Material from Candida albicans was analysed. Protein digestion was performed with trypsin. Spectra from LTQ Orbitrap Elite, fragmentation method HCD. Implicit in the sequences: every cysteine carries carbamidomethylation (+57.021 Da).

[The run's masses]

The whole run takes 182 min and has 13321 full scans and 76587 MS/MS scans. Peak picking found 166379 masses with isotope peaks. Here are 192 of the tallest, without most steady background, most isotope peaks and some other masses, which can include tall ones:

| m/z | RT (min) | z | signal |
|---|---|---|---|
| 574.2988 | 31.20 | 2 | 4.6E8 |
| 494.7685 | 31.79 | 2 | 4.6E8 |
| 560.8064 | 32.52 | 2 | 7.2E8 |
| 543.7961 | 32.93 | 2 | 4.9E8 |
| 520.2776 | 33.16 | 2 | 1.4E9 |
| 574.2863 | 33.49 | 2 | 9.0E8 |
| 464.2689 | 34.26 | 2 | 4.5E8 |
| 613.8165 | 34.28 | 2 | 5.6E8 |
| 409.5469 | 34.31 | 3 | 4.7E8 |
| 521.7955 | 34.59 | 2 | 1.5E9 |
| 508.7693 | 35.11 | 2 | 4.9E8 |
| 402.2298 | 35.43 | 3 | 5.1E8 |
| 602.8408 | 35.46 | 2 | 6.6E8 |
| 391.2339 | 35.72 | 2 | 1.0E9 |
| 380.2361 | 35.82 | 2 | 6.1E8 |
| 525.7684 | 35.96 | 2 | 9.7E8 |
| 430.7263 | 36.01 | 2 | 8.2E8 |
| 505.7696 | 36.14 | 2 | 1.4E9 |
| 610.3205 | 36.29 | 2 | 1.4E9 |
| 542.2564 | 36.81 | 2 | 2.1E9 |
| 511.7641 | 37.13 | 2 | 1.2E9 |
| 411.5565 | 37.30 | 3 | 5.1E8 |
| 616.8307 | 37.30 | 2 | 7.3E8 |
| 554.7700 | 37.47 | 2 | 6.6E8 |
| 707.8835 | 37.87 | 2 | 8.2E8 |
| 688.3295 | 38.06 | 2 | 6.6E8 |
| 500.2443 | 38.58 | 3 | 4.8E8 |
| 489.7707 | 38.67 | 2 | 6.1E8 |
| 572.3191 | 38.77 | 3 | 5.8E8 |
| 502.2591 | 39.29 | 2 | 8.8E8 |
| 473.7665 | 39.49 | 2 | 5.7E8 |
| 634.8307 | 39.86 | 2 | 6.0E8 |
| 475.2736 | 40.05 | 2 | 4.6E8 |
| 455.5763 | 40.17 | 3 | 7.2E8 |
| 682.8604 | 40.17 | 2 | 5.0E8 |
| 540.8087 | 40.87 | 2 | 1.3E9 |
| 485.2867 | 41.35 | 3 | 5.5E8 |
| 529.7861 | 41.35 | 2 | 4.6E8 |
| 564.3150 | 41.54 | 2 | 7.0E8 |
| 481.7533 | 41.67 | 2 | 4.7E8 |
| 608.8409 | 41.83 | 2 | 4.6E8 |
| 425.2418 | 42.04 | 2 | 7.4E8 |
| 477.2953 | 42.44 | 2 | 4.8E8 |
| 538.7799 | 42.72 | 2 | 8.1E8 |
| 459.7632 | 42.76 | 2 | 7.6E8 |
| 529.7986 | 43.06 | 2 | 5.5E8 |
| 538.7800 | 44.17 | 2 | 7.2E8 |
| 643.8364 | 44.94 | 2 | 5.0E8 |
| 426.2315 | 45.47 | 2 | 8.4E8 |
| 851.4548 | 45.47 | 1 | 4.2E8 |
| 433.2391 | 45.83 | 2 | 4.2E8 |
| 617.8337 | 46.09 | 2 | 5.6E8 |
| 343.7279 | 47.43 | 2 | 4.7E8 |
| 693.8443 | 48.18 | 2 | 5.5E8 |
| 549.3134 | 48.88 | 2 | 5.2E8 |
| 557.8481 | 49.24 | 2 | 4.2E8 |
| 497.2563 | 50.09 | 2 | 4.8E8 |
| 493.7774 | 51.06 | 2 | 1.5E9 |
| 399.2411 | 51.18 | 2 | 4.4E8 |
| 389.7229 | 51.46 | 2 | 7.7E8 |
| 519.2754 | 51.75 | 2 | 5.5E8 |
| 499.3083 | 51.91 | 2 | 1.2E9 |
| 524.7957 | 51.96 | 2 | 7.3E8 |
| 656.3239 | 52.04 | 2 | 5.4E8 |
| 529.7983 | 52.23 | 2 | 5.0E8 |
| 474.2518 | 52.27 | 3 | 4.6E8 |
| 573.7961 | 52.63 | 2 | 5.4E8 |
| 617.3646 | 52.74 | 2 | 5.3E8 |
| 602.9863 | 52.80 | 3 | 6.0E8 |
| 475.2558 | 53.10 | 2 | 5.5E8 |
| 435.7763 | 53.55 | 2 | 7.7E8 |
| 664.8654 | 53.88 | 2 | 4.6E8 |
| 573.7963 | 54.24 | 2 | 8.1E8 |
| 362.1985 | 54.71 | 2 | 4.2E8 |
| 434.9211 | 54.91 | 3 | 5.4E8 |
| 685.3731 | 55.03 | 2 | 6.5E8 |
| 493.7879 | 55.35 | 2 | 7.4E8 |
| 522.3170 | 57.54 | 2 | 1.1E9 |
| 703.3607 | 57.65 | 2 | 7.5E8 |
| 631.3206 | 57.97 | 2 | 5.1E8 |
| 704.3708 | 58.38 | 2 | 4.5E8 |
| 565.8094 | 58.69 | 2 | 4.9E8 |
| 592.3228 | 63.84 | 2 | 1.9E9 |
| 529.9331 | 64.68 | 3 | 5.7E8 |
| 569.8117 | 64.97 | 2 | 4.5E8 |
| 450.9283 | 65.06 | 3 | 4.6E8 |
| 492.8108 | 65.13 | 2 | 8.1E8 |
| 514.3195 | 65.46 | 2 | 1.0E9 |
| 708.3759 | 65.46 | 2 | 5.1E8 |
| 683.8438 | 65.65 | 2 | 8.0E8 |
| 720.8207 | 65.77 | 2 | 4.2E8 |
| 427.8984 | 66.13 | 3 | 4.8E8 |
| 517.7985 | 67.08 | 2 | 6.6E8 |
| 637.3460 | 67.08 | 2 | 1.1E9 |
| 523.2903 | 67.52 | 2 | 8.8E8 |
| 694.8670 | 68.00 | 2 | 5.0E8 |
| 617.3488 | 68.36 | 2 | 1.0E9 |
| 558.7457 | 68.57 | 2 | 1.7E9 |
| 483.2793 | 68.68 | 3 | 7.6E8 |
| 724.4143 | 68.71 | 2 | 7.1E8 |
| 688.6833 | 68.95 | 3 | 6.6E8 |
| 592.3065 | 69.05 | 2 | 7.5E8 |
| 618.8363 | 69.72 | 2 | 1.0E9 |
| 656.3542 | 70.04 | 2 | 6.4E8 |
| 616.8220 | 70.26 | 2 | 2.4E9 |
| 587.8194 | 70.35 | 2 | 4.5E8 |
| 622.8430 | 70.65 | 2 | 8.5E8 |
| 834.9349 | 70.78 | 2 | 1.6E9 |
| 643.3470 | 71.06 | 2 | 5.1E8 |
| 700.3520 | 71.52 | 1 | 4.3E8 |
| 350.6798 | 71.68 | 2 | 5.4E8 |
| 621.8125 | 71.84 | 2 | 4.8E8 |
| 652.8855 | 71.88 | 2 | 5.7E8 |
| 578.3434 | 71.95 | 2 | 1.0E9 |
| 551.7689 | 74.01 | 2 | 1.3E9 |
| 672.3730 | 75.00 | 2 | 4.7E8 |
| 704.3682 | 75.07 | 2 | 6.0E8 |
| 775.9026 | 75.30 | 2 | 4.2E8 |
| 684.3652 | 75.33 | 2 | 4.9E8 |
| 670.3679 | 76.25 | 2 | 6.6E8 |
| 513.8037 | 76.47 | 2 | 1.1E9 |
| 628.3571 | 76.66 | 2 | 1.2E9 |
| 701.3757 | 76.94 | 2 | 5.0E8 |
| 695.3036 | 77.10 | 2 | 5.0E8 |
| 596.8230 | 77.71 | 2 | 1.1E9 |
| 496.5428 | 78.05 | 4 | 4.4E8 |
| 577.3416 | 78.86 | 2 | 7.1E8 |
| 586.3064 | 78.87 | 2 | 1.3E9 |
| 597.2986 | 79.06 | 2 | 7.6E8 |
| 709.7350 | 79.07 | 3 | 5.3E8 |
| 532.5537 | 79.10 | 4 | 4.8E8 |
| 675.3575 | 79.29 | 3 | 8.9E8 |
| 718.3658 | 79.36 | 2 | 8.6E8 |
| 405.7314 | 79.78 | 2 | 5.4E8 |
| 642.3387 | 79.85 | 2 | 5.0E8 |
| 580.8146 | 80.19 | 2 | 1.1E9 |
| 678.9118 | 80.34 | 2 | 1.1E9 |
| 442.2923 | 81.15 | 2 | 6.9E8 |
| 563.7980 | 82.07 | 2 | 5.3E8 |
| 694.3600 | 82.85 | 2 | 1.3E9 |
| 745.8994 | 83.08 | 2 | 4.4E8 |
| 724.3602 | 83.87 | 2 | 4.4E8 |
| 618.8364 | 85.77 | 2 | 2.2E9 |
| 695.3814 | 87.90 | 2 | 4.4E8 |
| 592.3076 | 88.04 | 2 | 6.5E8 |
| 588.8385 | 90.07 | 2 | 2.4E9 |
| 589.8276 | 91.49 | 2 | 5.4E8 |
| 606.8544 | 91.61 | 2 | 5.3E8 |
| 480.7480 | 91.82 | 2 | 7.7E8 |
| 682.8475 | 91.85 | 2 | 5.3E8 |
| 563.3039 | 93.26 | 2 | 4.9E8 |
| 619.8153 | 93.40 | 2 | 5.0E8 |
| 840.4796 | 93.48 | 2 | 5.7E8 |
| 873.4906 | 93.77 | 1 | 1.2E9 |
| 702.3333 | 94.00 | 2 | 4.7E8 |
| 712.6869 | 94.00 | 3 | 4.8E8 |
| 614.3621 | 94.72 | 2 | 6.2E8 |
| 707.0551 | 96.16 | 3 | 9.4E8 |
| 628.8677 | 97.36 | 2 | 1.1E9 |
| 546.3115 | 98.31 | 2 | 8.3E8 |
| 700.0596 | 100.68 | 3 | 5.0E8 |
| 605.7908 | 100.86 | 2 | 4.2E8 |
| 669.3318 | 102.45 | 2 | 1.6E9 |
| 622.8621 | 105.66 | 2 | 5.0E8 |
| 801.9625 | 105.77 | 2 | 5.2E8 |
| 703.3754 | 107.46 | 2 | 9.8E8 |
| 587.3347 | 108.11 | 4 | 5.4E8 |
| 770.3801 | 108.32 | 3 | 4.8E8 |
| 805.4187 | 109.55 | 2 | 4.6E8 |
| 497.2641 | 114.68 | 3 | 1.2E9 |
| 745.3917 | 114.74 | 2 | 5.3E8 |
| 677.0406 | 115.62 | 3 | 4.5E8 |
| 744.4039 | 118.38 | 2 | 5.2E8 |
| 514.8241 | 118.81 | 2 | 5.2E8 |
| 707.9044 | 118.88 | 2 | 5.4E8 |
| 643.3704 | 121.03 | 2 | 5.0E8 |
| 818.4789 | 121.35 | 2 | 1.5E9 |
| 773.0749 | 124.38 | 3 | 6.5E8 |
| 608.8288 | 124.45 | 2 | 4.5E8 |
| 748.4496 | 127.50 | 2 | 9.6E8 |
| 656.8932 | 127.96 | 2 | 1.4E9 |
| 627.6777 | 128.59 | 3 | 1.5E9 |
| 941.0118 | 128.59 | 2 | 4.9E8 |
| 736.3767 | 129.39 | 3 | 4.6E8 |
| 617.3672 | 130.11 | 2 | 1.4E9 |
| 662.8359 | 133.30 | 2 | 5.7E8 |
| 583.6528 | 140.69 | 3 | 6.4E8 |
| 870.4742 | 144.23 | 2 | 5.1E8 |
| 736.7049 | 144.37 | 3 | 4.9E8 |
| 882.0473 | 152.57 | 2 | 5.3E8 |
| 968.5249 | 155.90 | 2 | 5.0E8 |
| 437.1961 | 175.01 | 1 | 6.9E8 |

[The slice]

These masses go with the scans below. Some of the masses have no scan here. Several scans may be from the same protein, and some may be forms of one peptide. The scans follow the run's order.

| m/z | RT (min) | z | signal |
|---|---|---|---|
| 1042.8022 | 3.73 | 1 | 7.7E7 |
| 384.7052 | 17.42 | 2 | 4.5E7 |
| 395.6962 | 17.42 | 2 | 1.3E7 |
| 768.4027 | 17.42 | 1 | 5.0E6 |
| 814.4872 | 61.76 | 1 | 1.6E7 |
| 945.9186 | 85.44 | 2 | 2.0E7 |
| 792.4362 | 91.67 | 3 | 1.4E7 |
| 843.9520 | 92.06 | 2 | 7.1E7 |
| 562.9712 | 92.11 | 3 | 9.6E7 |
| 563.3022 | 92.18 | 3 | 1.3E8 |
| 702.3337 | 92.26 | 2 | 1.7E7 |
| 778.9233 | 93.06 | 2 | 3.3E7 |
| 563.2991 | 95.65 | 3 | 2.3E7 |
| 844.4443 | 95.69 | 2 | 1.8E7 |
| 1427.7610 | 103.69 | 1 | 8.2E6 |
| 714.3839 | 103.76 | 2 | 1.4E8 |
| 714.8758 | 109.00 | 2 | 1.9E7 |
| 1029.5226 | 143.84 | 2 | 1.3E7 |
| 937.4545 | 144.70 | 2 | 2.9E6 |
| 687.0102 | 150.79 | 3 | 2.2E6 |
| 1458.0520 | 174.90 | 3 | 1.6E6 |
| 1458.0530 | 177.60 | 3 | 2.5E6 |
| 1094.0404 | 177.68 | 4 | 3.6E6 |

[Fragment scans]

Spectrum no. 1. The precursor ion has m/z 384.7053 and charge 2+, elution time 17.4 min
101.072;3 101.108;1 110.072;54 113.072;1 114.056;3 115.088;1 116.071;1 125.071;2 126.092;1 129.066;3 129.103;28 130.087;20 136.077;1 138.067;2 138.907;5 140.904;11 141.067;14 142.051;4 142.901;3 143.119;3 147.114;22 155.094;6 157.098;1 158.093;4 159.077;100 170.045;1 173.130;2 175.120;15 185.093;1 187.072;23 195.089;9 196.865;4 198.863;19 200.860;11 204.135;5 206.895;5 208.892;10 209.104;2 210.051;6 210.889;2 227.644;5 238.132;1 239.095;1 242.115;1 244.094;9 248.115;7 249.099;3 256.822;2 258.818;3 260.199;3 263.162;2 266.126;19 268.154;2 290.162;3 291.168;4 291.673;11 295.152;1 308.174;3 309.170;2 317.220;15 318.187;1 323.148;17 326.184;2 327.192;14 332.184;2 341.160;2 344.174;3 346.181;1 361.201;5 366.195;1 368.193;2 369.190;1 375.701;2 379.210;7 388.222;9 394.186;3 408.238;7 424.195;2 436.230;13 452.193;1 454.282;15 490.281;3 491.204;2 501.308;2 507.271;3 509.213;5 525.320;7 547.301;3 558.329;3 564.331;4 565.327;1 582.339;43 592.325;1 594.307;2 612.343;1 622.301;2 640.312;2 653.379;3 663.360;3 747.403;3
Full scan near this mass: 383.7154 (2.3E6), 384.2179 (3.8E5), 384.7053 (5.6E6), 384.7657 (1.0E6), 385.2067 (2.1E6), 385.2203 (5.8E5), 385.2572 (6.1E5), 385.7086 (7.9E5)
Ions assigned: y1 +K (147.11), y2 +L (260.20), y3 +G (317.22), y4 +H (454.28), y4^2 (227.64), y5 +A (525.32), y5^2 (263.16), y6 +G (582.34), y6^2 (291.67), y7 +A (653.38), y7^2 (327.19), b2 +DA (187.07), b3 +G (244.09), b5 +AH (452.19), b6 +G (509.21), b7 +L (622.30), y1-H2O (129.10), y1-NH3 (130.09), b6-H2O (491.20), a2 (159.08), a5 (424.20), a7 (594.31), parent-H2O^2 (375.70), int(AG-CO) (101.07), int(AG) (129.07), int(HG) (195.09), int(AH) (209.10), int(GAH) (266.13), int(HGL) (308.17), int(GAHG) (323.15), int(AHGL) (379.21), imm. K (101.11), imm. H (110.07)
Sequences that fit:
#1 DAGAHGLK, probability 0.99
From: Aconitate hydratase, mitochondrial (ACO1, P82611)

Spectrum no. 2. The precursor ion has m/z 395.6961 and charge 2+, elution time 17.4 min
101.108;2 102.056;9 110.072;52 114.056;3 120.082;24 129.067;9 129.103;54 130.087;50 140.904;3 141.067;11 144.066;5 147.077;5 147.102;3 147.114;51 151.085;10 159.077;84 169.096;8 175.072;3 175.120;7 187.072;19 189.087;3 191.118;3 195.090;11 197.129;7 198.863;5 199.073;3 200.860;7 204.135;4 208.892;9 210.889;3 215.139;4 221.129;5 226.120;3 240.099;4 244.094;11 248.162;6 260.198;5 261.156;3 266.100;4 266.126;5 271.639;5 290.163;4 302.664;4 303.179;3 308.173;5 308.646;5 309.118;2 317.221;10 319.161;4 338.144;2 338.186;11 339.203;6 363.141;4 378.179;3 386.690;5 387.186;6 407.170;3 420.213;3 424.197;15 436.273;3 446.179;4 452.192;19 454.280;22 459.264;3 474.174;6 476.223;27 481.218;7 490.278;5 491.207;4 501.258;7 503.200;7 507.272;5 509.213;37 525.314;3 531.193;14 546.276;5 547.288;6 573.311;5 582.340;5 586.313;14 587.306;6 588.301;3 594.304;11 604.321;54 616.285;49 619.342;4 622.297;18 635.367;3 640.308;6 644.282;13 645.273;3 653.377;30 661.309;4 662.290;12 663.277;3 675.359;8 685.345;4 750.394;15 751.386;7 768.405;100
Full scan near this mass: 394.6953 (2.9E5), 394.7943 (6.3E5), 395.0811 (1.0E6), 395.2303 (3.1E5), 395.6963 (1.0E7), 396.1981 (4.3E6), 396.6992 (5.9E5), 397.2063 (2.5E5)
Ions assigned: -
Sequences that fit: no peptide assigned

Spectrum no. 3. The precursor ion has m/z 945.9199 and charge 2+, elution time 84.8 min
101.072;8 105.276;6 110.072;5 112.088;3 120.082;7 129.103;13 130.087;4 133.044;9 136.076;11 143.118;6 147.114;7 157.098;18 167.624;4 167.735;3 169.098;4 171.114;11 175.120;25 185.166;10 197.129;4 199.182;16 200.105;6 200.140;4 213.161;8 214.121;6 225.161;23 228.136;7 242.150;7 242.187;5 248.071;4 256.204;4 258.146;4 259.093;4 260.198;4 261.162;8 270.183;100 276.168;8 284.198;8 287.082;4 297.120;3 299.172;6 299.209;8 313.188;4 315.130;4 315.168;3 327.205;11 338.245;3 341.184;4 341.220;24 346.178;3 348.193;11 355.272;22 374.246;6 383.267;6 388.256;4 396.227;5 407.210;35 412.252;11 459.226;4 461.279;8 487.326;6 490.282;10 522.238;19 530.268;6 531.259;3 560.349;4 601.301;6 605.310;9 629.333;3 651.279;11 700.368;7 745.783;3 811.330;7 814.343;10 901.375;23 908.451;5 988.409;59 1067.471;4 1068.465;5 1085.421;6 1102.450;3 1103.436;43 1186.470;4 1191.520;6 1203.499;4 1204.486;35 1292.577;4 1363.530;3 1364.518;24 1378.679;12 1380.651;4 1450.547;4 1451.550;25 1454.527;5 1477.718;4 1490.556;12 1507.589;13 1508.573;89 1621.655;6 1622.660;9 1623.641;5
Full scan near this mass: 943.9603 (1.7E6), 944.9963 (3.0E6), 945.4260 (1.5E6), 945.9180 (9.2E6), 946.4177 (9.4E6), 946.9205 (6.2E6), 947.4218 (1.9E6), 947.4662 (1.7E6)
Ions assigned: y1 +R (175.12), y2 +T (276.17), y3 +M (407.21), y4 +D (522.24), y5 +E (651.28), y6 +Y (814.34), y7 +S (901.38), y8 +S (988.41), y9 +N[Deamidated] (1103.44), y10 +T (1204.49), y11 +C (1364.52), y12 +S (1451.55), y13 +G (1508.57), y14 +I (1621.66), y14^2 (811.33), b2 +VG (157.10), b3 +L (270.18), b4 +I (383.27), y9-H2O (1085.42), y10-H2O (1186.47), y13-H2O (1490.56), y13-H2O^2 (745.78), a2 (129.10), a3 (242.19), a4 (355.27), int(GL-CO) (143.12), int(GL) (171.11), int(SC) (248.07), int(IGS) (258.15), int(GLI) (284.20), int(GLIG) (341.22), imm. R-NH3 (112.09), imm. C(cam) (133.04), imm. Y (136.08), y14 iso1 (1622.66)
Sequences that fit:
#1 VGLIGSCTN[Deamidated]SSYEDMTR, probability 0.99
From: Aconitate hydratase, mitochondrial (ACO1, P82611)

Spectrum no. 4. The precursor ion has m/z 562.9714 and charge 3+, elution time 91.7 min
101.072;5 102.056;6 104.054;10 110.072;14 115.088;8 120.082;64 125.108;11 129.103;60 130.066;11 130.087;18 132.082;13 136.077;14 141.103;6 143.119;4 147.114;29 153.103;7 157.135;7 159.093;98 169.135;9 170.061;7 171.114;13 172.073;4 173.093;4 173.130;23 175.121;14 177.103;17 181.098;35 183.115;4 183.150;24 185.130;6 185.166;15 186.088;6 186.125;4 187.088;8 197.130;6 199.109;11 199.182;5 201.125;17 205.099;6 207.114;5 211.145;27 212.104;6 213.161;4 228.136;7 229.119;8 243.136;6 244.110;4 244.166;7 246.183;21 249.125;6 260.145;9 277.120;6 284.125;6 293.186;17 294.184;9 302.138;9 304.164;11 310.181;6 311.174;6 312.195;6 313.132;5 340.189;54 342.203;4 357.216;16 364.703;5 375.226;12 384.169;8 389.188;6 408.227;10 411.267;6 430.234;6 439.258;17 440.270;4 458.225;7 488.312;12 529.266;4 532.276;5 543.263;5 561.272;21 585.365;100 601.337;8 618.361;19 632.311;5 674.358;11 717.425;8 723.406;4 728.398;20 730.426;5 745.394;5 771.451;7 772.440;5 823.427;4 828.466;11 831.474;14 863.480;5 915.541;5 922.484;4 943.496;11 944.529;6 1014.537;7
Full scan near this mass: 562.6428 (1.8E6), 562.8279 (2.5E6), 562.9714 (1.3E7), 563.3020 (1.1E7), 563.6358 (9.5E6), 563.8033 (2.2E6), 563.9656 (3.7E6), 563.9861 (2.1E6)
Ions assigned: y1 +K (147.11), y2 +V (246.18), y3 +E (375.23), y4 +L (488.31), y5 +P (585.37), y5^2 (293.19), y6 +W (771.45), y7 +G (828.47), b2 +MK (260.15), b3 +E (389.19), b5 +TA (561.27), b6 +I (674.36), b7 +A (745.39), y1-H2O (129.10), y1-NH3 (130.09), y3-H2O (357.22), b5-H2O (543.26), int(ETA-H2O) (284.13), int(ETA) (302.14), int(PLE) (340.19), int(LEV) (342.20), int(KETA) (430.23), int(PLEV) (439.26), imm. E (102.06), imm. M (104.05), imm. W (159.09)
Sequences that fit:
#1 MKETAIANGWPLEVK, probability 0.99
From: Aconitate hydratase, mitochondrial (ACO1, P82611)

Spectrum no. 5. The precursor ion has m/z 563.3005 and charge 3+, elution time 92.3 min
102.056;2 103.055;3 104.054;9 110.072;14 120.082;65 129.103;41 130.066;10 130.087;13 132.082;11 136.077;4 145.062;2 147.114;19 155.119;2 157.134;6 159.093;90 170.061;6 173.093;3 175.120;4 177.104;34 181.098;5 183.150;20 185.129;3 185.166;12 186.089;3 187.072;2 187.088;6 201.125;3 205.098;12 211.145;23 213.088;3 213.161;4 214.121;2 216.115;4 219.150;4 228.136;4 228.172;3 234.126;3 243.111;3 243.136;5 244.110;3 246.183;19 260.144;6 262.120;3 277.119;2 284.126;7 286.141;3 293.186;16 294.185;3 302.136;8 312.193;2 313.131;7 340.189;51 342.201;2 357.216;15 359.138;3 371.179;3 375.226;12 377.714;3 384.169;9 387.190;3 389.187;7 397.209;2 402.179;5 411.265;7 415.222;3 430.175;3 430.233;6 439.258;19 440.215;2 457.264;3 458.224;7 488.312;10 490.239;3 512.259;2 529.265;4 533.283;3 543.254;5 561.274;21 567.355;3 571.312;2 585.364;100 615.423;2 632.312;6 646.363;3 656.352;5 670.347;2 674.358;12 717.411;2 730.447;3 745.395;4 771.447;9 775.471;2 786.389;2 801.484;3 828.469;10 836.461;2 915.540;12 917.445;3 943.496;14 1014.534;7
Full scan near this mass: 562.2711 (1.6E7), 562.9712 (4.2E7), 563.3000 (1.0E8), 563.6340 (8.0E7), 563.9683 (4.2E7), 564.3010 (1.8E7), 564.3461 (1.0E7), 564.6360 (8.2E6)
Compared with scan 4, this peptide measures about 0.99 Da heavier. The peaks in common include scan 4's y1, y2, y3, y4, y5, y5^2, y6 and y7.
Ions assigned: y1 +K (147.11), y2 +V (246.18), y3 +E (375.23), y4 +L (488.31), y5 +P (585.36), y5^2 (293.19), y6 +W (771.45), y7 +G (828.47), y8 +N[Deamidated] (943.50), y9 +A (1014.53), b2 +MK (260.14), b3 +E (389.19), b4 +T (490.24), b5 +A (561.27), b6 +I (674.36), b7 +A (745.40), b9 +N[Deamidated]G (917.45), y1-H2O (129.10), y1-NH3 (130.09), y2-H2O (228.17), y3-H2O (357.22), y5-H2O (567.36), y6-NH3^2 (377.71), b3-H2O (371.18), b6-H2O (656.35), a6 (646.36), int(AI-CO) (157.13), int(TA) (173.09), int(PL-CO) (183.15), int(AI) (185.13), int(AN[Deamidated]) (187.07), int(PL) (211.15), int(GW-CO) (216.12), int(LE) (243.14), int(GW) (244.11), int(ETA-H2O) (284.13), int(ETA) (302.14), int(PLE) (340.19), int(N[Deamidated]GW) (359.14), int(ETAI) (415.22), int(AN[Deamidated]GW) (430.18), int(KETA) (430.23), int(PLEV) (439.26), imm. E (102.06), imm. M (104.05), imm. W (159.09)
Sequences that fit:
#1 MKETAIAN[Deamidated]GWPLEVK, probability 0.99
From: Aconitate hydratase, mitochondrial (ACO1, P82611)

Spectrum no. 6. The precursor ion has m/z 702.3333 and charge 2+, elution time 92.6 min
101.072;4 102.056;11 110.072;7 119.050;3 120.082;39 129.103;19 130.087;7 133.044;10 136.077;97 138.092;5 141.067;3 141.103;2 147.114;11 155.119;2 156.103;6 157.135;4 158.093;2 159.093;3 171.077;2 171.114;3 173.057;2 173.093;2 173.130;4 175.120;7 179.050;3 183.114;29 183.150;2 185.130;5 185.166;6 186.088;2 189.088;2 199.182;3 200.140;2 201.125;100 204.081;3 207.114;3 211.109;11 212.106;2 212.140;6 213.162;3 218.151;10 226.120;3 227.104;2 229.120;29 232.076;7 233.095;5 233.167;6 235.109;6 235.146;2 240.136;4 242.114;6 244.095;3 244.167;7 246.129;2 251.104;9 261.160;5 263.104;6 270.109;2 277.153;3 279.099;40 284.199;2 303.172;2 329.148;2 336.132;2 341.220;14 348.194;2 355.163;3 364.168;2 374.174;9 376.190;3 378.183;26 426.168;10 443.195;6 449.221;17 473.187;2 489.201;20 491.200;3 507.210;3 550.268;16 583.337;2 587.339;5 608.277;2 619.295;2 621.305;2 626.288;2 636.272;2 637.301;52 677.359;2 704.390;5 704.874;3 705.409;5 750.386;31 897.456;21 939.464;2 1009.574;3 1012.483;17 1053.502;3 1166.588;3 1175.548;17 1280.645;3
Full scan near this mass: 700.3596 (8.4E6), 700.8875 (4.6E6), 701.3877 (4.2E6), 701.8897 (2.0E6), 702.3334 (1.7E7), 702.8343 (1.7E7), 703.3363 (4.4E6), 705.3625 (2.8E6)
Ions assigned: y1 +K (147.11), y2 +A (218.15), y3 +C (378.18), y4 +A (449.22), y5 +T (550.27), y6 +S (637.30), y7 +L (750.39), y8 +F (897.46), y9 +D (1012.48), y10 +Y (1175.55), b2 +EV (229.12), b4 +YD (507.21), y1-H2O (129.10), y1-NH3 (130.09), y2-H2O (200.14), y6-H2O (619.30), b2-H2O (211.11), b3-H2O (374.17), b4-H2O (489.20), b5-H2O (636.27), a1 (102.06), a2 (201.13), int(ST-H2O) (171.08), int(TA) (173.09), int(ST) (189.09), int(AC-CO) (204.08), int(AC) (232.08), int(FL-CO) (233.17), int(DF-CO) (235.11), int(YD-CO) (251.10), int(FL) (261.16), int(DF) (263.10), int(YD) (279.10), int(FLS) (348.19), int(DFL) (376.19), int(YDF) (426.17), imm. F (120.08), imm. C(cam) (133.04), imm. Y (136.08)
Sequences that fit:
#1 EVYDFLSTACAK, probability 0.99
From: Aconitate hydratase, mitochondrial (ACO1, P82611)

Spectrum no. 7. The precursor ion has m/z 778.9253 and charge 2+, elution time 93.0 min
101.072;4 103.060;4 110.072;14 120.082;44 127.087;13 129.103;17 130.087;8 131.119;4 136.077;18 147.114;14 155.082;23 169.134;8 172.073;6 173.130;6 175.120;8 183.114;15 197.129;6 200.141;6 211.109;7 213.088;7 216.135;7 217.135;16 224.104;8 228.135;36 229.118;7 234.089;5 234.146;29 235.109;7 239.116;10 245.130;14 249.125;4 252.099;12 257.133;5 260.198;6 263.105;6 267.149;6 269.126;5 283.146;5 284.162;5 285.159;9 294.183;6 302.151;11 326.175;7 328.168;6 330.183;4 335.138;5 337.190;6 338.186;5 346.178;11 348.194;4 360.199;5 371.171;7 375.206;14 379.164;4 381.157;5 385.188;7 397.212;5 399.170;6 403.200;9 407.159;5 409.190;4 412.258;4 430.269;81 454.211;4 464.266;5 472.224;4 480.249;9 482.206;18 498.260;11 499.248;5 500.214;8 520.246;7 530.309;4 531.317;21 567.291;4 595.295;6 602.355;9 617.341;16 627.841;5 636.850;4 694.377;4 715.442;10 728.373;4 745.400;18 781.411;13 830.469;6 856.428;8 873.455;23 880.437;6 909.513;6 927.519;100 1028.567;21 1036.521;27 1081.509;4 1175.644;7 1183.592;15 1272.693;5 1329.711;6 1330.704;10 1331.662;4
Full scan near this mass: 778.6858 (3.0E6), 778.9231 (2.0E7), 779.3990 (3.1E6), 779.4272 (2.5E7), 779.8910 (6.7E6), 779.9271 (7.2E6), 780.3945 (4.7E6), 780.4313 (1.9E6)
Ions assigned: y1 +K (147.11), y2 +S (234.15), y4 +PV (430.27), y5 +T (531.32), y6 +A (602.36), y7 +L (715.44), y8 +D (830.47), y9 +P (927.52), y9^2 (464.27), y10 +T (1028.57), y11 +F (1175.64), y12 +P (1272.69), y12^2 (636.85), y13 +G (1329.71), b2 +IN (228.14), b3 +G (285.16), y1-H2O (129.10), y1-NH3 (130.09), y2-H2O (216.14), y4-H2O (412.26), y9-H2O (909.51), y12-H2O^2 (627.84), b2-NH3 (211.11), b3-H2O (267.15), a2 (200.14), int(GP-CO) (127.09), int(GP) (155.08), int(PV-CO) (169.13), int(NG) (172.07), int(PV) (197.13), int(PD) (213.09), int(PF-CO) (217.14), int(DL) (229.12), int(PF) (245.13), int(FT) (249.13), int(NGP) (269.13), int(PVS) (284.16), int(GPF) (302.15), int(PDL) (326.18), int(PFT-H2O) (328.17), int(PFT) (346.18), int(PDLA) (397.21), int(GPFT) (403.20), int(PDLAT) (498.26), imm. F (120.08)
Sequences that fit:
#1 INGPFTPDLATPVSK, probability 0.99
From: Aconitate hydratase, mitochondrial (ACO1, P82611)

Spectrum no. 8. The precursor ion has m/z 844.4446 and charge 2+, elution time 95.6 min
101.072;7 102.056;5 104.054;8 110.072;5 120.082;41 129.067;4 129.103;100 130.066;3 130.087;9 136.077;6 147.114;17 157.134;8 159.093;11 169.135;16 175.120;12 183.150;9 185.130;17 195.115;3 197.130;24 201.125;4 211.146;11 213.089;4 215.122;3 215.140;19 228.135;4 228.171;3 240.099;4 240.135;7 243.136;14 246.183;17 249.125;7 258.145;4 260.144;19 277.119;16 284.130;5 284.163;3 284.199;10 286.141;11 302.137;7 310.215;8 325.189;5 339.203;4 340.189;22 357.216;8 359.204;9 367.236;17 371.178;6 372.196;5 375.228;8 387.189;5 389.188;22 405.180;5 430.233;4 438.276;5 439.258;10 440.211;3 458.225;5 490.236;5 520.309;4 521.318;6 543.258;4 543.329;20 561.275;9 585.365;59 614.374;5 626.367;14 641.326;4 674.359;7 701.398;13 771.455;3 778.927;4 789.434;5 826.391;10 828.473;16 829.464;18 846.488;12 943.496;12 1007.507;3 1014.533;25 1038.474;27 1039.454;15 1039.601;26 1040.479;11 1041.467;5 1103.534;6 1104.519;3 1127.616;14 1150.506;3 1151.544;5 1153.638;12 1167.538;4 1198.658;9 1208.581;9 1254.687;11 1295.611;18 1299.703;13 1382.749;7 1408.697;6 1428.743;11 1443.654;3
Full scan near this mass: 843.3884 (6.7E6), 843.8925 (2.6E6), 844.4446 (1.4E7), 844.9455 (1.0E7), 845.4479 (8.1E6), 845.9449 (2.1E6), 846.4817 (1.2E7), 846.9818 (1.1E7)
Same neutral mass as scan 5, in a different charge state, but 3 min later. The peaks in common include that scan's y1, y2, y3, y5, y6, y7, y8 and y9.
Ions assigned: y1 +K (147.11), y2 +V (246.18), y3 +E (375.23), y5 +PL (585.37), y6 +W (771.46), y7 +G (828.47), y8 +N[Deamidated] (943.50), y9 +A (1014.53), y10 +I (1127.62), y11 +A (1198.66), y12 +T (1299.70), y13 +E (1428.74), y14^2 +K (778.93), b2 +MK (260.14), b3 +E (389.19), b4 +T (490.24), b5 +A (561.28), b6 +I (674.36), b10 (1103.53), y1-H2O (129.10), y1-NH3 (130.09), y2-H2O (228.17), y3-H2O (357.22), b3-H2O (371.18), b5-H2O (543.26), int(ETA) (302.14), int(PLE) (340.19), int(KETA) (430.23), int(PLEV) (439.26), imm. E (102.06), imm. M (104.05), imm. W (159.09)
Sequences that fit:
#1 MKETAIAN[Deamidated]GWPLEVK, probability 0.98
From: Aconitate hydratase, mitochondrial (ACO1, P82611)

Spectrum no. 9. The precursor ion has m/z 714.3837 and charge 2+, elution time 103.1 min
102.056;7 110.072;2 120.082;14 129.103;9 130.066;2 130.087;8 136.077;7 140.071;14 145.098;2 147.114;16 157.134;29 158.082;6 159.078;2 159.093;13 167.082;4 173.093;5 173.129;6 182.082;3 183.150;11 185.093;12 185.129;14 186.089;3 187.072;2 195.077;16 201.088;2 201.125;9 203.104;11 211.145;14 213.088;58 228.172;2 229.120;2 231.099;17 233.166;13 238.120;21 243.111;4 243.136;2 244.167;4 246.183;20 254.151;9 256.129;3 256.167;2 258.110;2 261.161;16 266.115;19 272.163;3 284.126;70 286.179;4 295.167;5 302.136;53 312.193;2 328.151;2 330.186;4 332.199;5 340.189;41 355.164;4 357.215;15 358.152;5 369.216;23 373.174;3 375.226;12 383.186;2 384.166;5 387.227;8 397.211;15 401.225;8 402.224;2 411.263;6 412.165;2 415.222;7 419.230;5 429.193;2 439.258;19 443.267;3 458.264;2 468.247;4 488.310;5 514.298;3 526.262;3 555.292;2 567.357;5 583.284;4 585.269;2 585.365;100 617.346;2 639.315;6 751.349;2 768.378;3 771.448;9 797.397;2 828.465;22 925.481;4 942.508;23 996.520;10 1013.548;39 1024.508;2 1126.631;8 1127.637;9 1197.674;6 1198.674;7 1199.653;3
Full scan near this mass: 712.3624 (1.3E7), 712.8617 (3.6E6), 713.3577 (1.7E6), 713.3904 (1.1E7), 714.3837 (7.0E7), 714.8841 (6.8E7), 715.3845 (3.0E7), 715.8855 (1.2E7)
Compared with scan 4, this peptide measures about 259.14 Da lighter. Recurring here: that scan's y1, y2, y3, y4, y5, y6 and y7. Moved by the same mass: that scan's b5 to 302.14 (b3 here), b6 to 415.22 (b4 here).
Ions assigned: y1 +K (147.11), y2 +V (246.18), y3 +E (375.23), y4 +L (488.31), y5 +P (585.37), y6 +W (771.45), y7 +G (828.47), y8 +N (942.51), y9 +A (1013.55), y10 +I (1126.63), y11 +A (1197.67), b2 +ET (231.10), b3 +A (302.14), b4 +I (415.22), y1-H2O (129.10), y1-NH3 (130.09), y2-H2O (228.17), y3-H2O (357.22), y5-H2O (567.36), y8-NH3 (925.48), y9-NH3 (996.52), b2-H2O (213.09), b3-H2O (284.13), b4-H2O (397.21), b5-H2O (468.25), b7-H2O (639.32), a1 (102.06), a2 (203.10), a4 (387.23), int(TA-CO) (145.10), int(AI-CO) (157.13), int(TA) (173.09), int(PL-CO) (183.15), int(AI) (185.13), int(AN) (186.09), int(EV-CO) (201.13), int(PL) (211.15), int(EV) (229.12), int(ANG) (243.11), int(LE) (243.14), int(AIA) (256.17), int(TAI) (286.18), int(PLE) (340.19), int(NGW) (358.15), int(ANGW) (429.19), int(PLEV) (439.26), imm. W (159.09), y10 iso1 (1127.64), y11 iso1 (1198.67)
Sequences that fit:
#1 ETAIANGWPLEVK, probability 0.99
From: Aconitate hydratase, mitochondrial (ACO1, P82611)

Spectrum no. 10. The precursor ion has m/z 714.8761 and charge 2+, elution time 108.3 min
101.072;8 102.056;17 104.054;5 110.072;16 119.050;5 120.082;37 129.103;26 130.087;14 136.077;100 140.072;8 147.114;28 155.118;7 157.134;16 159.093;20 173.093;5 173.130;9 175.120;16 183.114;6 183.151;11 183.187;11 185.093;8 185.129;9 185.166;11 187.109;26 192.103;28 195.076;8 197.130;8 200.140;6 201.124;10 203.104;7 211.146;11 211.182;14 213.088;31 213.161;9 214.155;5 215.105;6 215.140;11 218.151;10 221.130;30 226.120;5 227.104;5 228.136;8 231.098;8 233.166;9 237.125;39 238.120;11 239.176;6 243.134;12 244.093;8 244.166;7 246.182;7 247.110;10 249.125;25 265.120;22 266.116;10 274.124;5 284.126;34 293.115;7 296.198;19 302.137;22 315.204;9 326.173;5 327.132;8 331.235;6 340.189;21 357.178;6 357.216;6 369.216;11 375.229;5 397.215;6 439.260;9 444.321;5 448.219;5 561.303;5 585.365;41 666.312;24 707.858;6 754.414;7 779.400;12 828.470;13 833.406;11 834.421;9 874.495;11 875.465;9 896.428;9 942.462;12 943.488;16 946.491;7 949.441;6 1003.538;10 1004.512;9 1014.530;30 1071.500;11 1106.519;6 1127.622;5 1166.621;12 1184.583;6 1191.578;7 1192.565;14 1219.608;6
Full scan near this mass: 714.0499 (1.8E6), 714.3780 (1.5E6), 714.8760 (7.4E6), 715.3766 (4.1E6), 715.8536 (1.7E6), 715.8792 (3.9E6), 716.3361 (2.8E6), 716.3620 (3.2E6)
Against scan 9, this peptide measures about 0.98 Da heavier. Shared peaks include scan 9's b2, b3, y1, y2, y3, y5 and y7. Shifted by that mass: scan 9's y8 to 943.49, y9 to 1014.53, y10 to 1127.62.
Ions assigned: y1 +K (147.11), y2 +V (246.18), y3 +E (375.23), y5 +PL (585.37), y7 +GW (828.47), y8 +N[Deamidated] (943.49), y9 +A (1014.53), y10 +I (1127.62), b2 +ET (231.10), b3 +A (302.14), y1-H2O (129.10), y1-NH3 (130.09), y3-H2O (357.22), y6-NH3 (754.41), b2-H2O (213.09), b3-H2O (284.13), b4-H2O (397.22), a1 (102.06), a2 (203.10), int(AN[Deamidated]G) (244.09), int(PLE) (340.19), int(IAN[Deamidated]G) (357.18), int(PLEV) (439.26), imm. W (159.09)
Sequences that fit:
#1 ETAIAN[Deamidated]GWPLEVK, probability 0.99
From: Aconitate hydratase, mitochondrial (ACO1, P82611)

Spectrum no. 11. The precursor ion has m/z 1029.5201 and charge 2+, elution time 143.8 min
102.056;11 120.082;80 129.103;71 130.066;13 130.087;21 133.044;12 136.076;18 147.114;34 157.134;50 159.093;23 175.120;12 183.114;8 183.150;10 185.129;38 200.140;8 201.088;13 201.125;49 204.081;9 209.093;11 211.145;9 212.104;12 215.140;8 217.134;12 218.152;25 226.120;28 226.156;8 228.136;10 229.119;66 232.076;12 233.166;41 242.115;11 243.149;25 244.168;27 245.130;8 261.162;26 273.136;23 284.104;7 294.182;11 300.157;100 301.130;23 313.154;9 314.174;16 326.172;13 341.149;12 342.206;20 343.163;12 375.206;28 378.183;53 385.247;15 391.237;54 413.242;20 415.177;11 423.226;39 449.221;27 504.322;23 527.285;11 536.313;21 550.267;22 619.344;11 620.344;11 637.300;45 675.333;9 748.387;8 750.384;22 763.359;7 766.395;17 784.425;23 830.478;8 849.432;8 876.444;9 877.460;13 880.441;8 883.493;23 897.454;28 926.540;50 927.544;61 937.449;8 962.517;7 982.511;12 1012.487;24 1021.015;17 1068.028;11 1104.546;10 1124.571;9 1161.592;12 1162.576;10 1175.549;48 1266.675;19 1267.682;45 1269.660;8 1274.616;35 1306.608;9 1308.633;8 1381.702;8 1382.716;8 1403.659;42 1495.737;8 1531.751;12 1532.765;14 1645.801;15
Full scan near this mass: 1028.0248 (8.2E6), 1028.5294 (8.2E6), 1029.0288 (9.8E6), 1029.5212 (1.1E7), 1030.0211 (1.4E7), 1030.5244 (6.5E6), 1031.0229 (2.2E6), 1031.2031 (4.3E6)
Against scan 6, this peptide measures about 654.37 Da heavier. Shared peaks include that scan's y3, y4, y5, y6, y7, y8, y9 and y10. Shifted by that mass: scan 6's b2 to 883.49 (b8 here), b4 to 1161.59 (b10 here).
Ions assigned: y1 +K (147.11), y2 +A (218.15), y3 +C (378.18), y4 +A (449.22), y5 +T (550.27), y6 +S (637.30), y7 +L (750.38), y8 +F (897.45), y9 +D (1012.49), y10 +Y (1175.55), y11 +V (1274.62), y12 +E (1403.66), y13 +K (1531.75), y14 +N (1645.80), b2 +AI (185.13), b3 +D (300.16), b4 +L (413.24), b5 +N (527.29), b7 +KE (784.43), b8 +V (883.49), b10 +YD (1161.59), y1-H2O (129.10), y1-NH3 (130.09), y2-H2O (200.14), y2-NH3 (201.13), a2 (157.13), a4 (385.25), parent-NH3^2 (1021.02), int(AC-CO) (204.08), int(LN) (228.14), int(ID) (229.12), int(AC) (232.08), int(FL-CO) (233.17), int(NK) (243.15), int(FL) (261.16), int(IDL) (342.21), int(DLN) (343.16), imm. E (102.06), imm. F (120.08), imm. C(cam) (133.04), imm. Y (136.08), y13 iso1 (1532.77)
Sequences that fit:
#1 AIDLNKEVYDFLSTACAK, probability 0.99
From: Aconitate hydratase, mitochondrial (ACO1, P82611)

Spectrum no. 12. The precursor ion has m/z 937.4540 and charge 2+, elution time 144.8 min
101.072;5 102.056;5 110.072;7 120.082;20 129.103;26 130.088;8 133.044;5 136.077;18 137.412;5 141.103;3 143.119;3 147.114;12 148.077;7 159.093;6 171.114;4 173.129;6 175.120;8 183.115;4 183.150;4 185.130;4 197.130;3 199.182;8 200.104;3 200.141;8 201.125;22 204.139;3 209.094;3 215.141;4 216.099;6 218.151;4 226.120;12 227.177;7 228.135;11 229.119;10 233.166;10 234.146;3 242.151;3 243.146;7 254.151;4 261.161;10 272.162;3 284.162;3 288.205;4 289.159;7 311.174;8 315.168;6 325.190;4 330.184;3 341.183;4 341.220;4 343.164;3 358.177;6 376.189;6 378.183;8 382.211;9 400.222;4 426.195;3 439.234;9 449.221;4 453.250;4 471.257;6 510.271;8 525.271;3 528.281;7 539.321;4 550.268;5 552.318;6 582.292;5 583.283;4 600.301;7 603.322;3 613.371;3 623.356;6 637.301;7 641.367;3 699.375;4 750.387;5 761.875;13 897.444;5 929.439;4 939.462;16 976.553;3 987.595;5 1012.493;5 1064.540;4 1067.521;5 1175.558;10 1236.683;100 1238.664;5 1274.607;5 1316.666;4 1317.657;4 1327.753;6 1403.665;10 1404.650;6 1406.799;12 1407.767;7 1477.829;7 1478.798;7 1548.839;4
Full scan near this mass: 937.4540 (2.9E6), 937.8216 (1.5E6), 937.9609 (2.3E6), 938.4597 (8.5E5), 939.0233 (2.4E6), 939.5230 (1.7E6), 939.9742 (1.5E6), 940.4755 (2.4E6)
Relative to scan 11, the neutral mass is about 184.13 Da lighter. Recurring here: that scan's y5, y6, y7, y8, y9, y10, y11 and y12. Moved by the same mass: scan 11's b7 to 600.30 (b5 here), b8 to 699.38 (b6 here).
Ions assigned: y1 +K (147.11), y2 +A (218.15), y3 +C (378.18), y4 +A (449.22), y5 +T (550.27), y6 +S (637.30), y7 +L (750.39), y8 +F (897.44), y9 +D (1012.49), y10 +Y (1175.56), y11 +V (1274.61), y12 +E (1403.67), b2 +DL (229.12), b3 +N (343.16), b4 +K (471.26), b5 +E (600.30), b6 +V (699.38), y1-H2O (129.10), y1-NH3 (130.09), y2-H2O (200.14), b4-H2O (453.25), b5-H2O (582.29), b5-NH3 (583.28), a2 (201.13), a3 (315.17), int(DFL) (376.19), imm. E (102.06), imm. F (120.08), imm. C(cam) (133.04), imm. Y (136.08)
Sequences that fit:
#1 DLNKEVYDFLSTACAK, probability 0.99
From: Aconitate hydratase, mitochondrial (ACO1, P82611)

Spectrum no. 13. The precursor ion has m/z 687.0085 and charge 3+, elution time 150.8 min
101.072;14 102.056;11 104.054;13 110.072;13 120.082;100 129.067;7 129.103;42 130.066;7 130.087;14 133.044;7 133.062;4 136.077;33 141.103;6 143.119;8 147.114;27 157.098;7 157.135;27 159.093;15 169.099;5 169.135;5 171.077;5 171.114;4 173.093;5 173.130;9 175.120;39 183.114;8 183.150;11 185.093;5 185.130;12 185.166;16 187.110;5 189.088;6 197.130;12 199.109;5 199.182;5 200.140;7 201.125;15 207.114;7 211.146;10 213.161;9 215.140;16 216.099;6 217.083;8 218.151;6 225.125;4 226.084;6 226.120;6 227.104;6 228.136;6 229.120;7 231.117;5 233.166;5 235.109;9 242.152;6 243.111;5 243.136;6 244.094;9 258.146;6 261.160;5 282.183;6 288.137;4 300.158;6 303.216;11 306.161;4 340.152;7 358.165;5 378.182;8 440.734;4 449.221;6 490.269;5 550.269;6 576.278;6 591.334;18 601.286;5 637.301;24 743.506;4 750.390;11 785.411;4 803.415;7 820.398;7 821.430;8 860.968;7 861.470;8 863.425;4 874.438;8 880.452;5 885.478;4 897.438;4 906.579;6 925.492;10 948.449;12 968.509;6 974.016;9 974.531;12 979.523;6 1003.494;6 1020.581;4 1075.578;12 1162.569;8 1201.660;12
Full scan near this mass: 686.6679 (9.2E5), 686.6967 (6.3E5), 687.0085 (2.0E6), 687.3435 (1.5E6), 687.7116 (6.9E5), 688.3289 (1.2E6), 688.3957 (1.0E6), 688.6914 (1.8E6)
Against scan 11, this peptide measures about 0.98 Da heavier. Recurring here: scan 11's b3, y1, y2, y3, y4, y5, y6 and y7. Moved by the same mass: that scan's b7 to 785.41, b10 to 1162.57.
Ions assigned: y1 +K (147.11), y2 +A (218.15), y3 +C (378.18), y4 +A (449.22), y5 +T (550.27), y6 +S (637.30), y7 +L (750.39), b2 +AI (185.13), b3 +D (300.16), b7 (785.41), b10 +VYD (1162.57), y1-H2O (129.10), y1-NH3 (130.09), y2-H2O (200.14), y2-NH3 (201.13), b17-NH3^2 (948.45), a2 (157.14), imm. E (102.06), imm. F (120.08), imm. C(cam) (133.04), imm. Y (136.08)
Sequences that fit:
#1 AIDLN[Deamidated]KEVYDFLSTACAK, probability 0.95
From: Aconitate hydratase, mitochondrial (ACO1, P82611)

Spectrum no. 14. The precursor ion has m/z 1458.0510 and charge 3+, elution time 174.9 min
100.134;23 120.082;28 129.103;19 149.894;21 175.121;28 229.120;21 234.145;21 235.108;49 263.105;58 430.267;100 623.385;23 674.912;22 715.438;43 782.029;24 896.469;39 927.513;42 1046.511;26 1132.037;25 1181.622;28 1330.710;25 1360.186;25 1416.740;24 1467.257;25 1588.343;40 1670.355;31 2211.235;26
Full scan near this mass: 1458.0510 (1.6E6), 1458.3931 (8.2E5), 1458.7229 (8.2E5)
Ions assigned: y2 +SK (234.15), y4 +PV (430.27), y7 +LAT (715.44), y9 +PD (927.51), y17^2 (896.47), y22^2 (1181.62), y25^2 +EID (1360.19), y26^2 +I (1416.74), b2 +DF (263.11), y1-H2O (129.10), a2 (235.11), int(ID) (229.12), imm. F (120.08)
Sequences that fit:
#1 DFLSADEGAEYDQVIEIDLNTLEPHIN[Deamidated]GPFTPDLATPVSK, probability 0.35
From: Aconitate hydratase, mitochondrial (ACO1, P82611), if the peptide is right

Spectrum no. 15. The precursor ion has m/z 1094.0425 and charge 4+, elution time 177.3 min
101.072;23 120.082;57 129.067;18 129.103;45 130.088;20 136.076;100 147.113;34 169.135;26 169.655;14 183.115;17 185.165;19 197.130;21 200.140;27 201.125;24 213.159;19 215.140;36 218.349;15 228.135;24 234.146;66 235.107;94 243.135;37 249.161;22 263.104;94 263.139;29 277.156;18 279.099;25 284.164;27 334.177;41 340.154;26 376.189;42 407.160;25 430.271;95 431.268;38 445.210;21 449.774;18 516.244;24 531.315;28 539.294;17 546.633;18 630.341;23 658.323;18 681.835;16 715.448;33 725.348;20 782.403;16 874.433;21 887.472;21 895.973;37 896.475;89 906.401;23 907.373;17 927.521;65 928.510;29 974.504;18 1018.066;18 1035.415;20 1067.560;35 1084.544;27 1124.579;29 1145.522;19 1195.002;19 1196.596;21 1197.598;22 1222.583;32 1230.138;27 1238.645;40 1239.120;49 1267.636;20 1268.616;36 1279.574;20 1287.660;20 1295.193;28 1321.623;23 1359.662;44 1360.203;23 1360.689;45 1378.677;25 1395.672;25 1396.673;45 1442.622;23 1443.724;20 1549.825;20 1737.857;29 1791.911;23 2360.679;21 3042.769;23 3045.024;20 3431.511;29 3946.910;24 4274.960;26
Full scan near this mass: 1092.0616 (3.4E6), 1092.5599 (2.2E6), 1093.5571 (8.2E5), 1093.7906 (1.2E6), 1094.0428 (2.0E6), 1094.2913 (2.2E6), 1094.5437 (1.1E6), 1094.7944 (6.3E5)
Ions assigned: y1 +K (147.11), y2 +S (234.15), y4 +PV (430.27), y5 +T (531.32), y7 +LA (715.45), y9 +PD (927.52), y14 (1443.72), y17^2 +PHI (895.97), y20^2 +TLE (1067.56), y21^2 +N (1124.58), y23^2 +DL (1238.65), y24^2 +I (1295.19), b2 +DF (263.10), b3 +L (376.19), b9 (906.40), b10 +E (1035.42), y1-H2O (129.10), y1-NH3 (130.09), y17-NH3^2 (887.47), y23-NH3^2 (1230.14), b4-H2O (445.21), b5-H2O (516.24), a2 (235.11), int(PVS) (284.16), int(YDQ) (407.16), imm. Q (101.07), imm. F (120.08), imm. Y (136.08), y17^2 iso1 (896.48)
Sequences that fit:
#1 DFLSADEGAEYDQVIEIDLNTLEPHINGPFTPDLATPVSK with an M+2 precursor, probability 0.85
From: Aconitate hydratase, mitochondrial (ACO1, P82611)

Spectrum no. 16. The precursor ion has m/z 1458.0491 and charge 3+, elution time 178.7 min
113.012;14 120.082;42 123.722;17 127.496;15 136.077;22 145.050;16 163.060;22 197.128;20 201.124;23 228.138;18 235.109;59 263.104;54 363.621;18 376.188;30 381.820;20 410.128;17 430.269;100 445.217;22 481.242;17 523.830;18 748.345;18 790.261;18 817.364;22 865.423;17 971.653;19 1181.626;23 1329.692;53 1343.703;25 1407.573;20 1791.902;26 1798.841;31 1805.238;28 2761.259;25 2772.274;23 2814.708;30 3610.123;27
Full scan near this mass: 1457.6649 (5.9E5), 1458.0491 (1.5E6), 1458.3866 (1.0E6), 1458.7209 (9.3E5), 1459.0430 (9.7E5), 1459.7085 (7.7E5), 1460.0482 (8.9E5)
Ions assigned: y4 (430.27), y13 (1329.69), y22^2 (1181.63), b2 +DF (263.10), b3 +L (376.19), b4-H2O (445.22), a2 (235.11), int(PV) (197.13), int(LS) (201.12), imm. F (120.08), imm. Y (136.08)
Sequences that fit:
#1 DFLSADEGAEYDQVIEIDLNTLEPHIN[Deamidated]GPFTPDLATPVSK, probability 0.60
From: Aconitate hydratase, mitochondrial (ACO1, P82611), if the peptide is right

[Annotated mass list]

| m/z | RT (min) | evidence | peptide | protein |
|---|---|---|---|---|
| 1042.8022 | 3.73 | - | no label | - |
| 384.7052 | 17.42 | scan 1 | DAGAHGLK | ACO1 |
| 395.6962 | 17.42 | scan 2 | no label | - |
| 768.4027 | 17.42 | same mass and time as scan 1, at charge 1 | DAGAHGLK | ACO1 |
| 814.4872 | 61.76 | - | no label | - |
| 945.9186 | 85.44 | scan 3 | VGLIGSCTN[Deamidated]SSYEDMTR | ACO1 |
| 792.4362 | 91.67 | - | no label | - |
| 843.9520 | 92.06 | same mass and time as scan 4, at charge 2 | MKETAIANGWPLEVK | ACO1 |
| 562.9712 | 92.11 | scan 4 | MKETAIANGWPLEVK | ACO1 |
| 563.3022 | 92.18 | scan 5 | MKETAIAN[Deamidated]GWPLEVK | ACO1 |
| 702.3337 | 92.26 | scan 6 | EVYDFLSTACAK | ACO1 |
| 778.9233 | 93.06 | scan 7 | INGPFTPDLATPVSK | ACO1 |
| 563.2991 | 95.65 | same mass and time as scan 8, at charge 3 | MKETAIAN[Deamidated]GWPLEVK | ACO1 |
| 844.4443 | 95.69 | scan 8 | MKETAIAN[Deamidated]GWPLEVK | ACO1 |
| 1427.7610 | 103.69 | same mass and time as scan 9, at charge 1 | ETAIANGWPLEVK | ACO1 |
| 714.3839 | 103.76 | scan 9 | ETAIANGWPLEVK | ACO1 |
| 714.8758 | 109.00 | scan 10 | ETAIAN[Deamidated]GWPLEVK | ACO1 |
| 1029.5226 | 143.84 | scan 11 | AIDLNKEVYDFLSTACAK | ACO1 |
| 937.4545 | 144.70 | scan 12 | DLNKEVYDFLSTACAK | ACO1 |
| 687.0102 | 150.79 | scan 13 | AIDLN[Deamidated]KEVYDFLSTACAK | ACO1 |
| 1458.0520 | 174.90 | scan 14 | DFLSADEGAEYDQVIEIDLNTLEPHIN[Deamidated]GPFTPDLATPVSK (only a guess) | ACO1, if the peptide is right |
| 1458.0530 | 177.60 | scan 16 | DFLSADEGAEYDQVIEIDLNTLEPHIN[Deamidated]GPFTPDLATPVSK (uncertain) | ACO1, if the peptide is right |
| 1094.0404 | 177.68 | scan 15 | DFLSADEGAEYDQVIEIDLNTLEPHINGPFTPDLATPVSK with an M+2 precursor | ACO1 |

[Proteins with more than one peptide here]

- Scans 1, 3, 4, 5, 6, 7, 8, 9, 10, 11, 12, 13 and 15: 9 peptides of Aconitate hydratase, mitochondrial (ACO1, P82611). These scans cover residues 140-157, 322-393 and 400-407 of its 777 residues. Scans 14 and 16 may belong here too.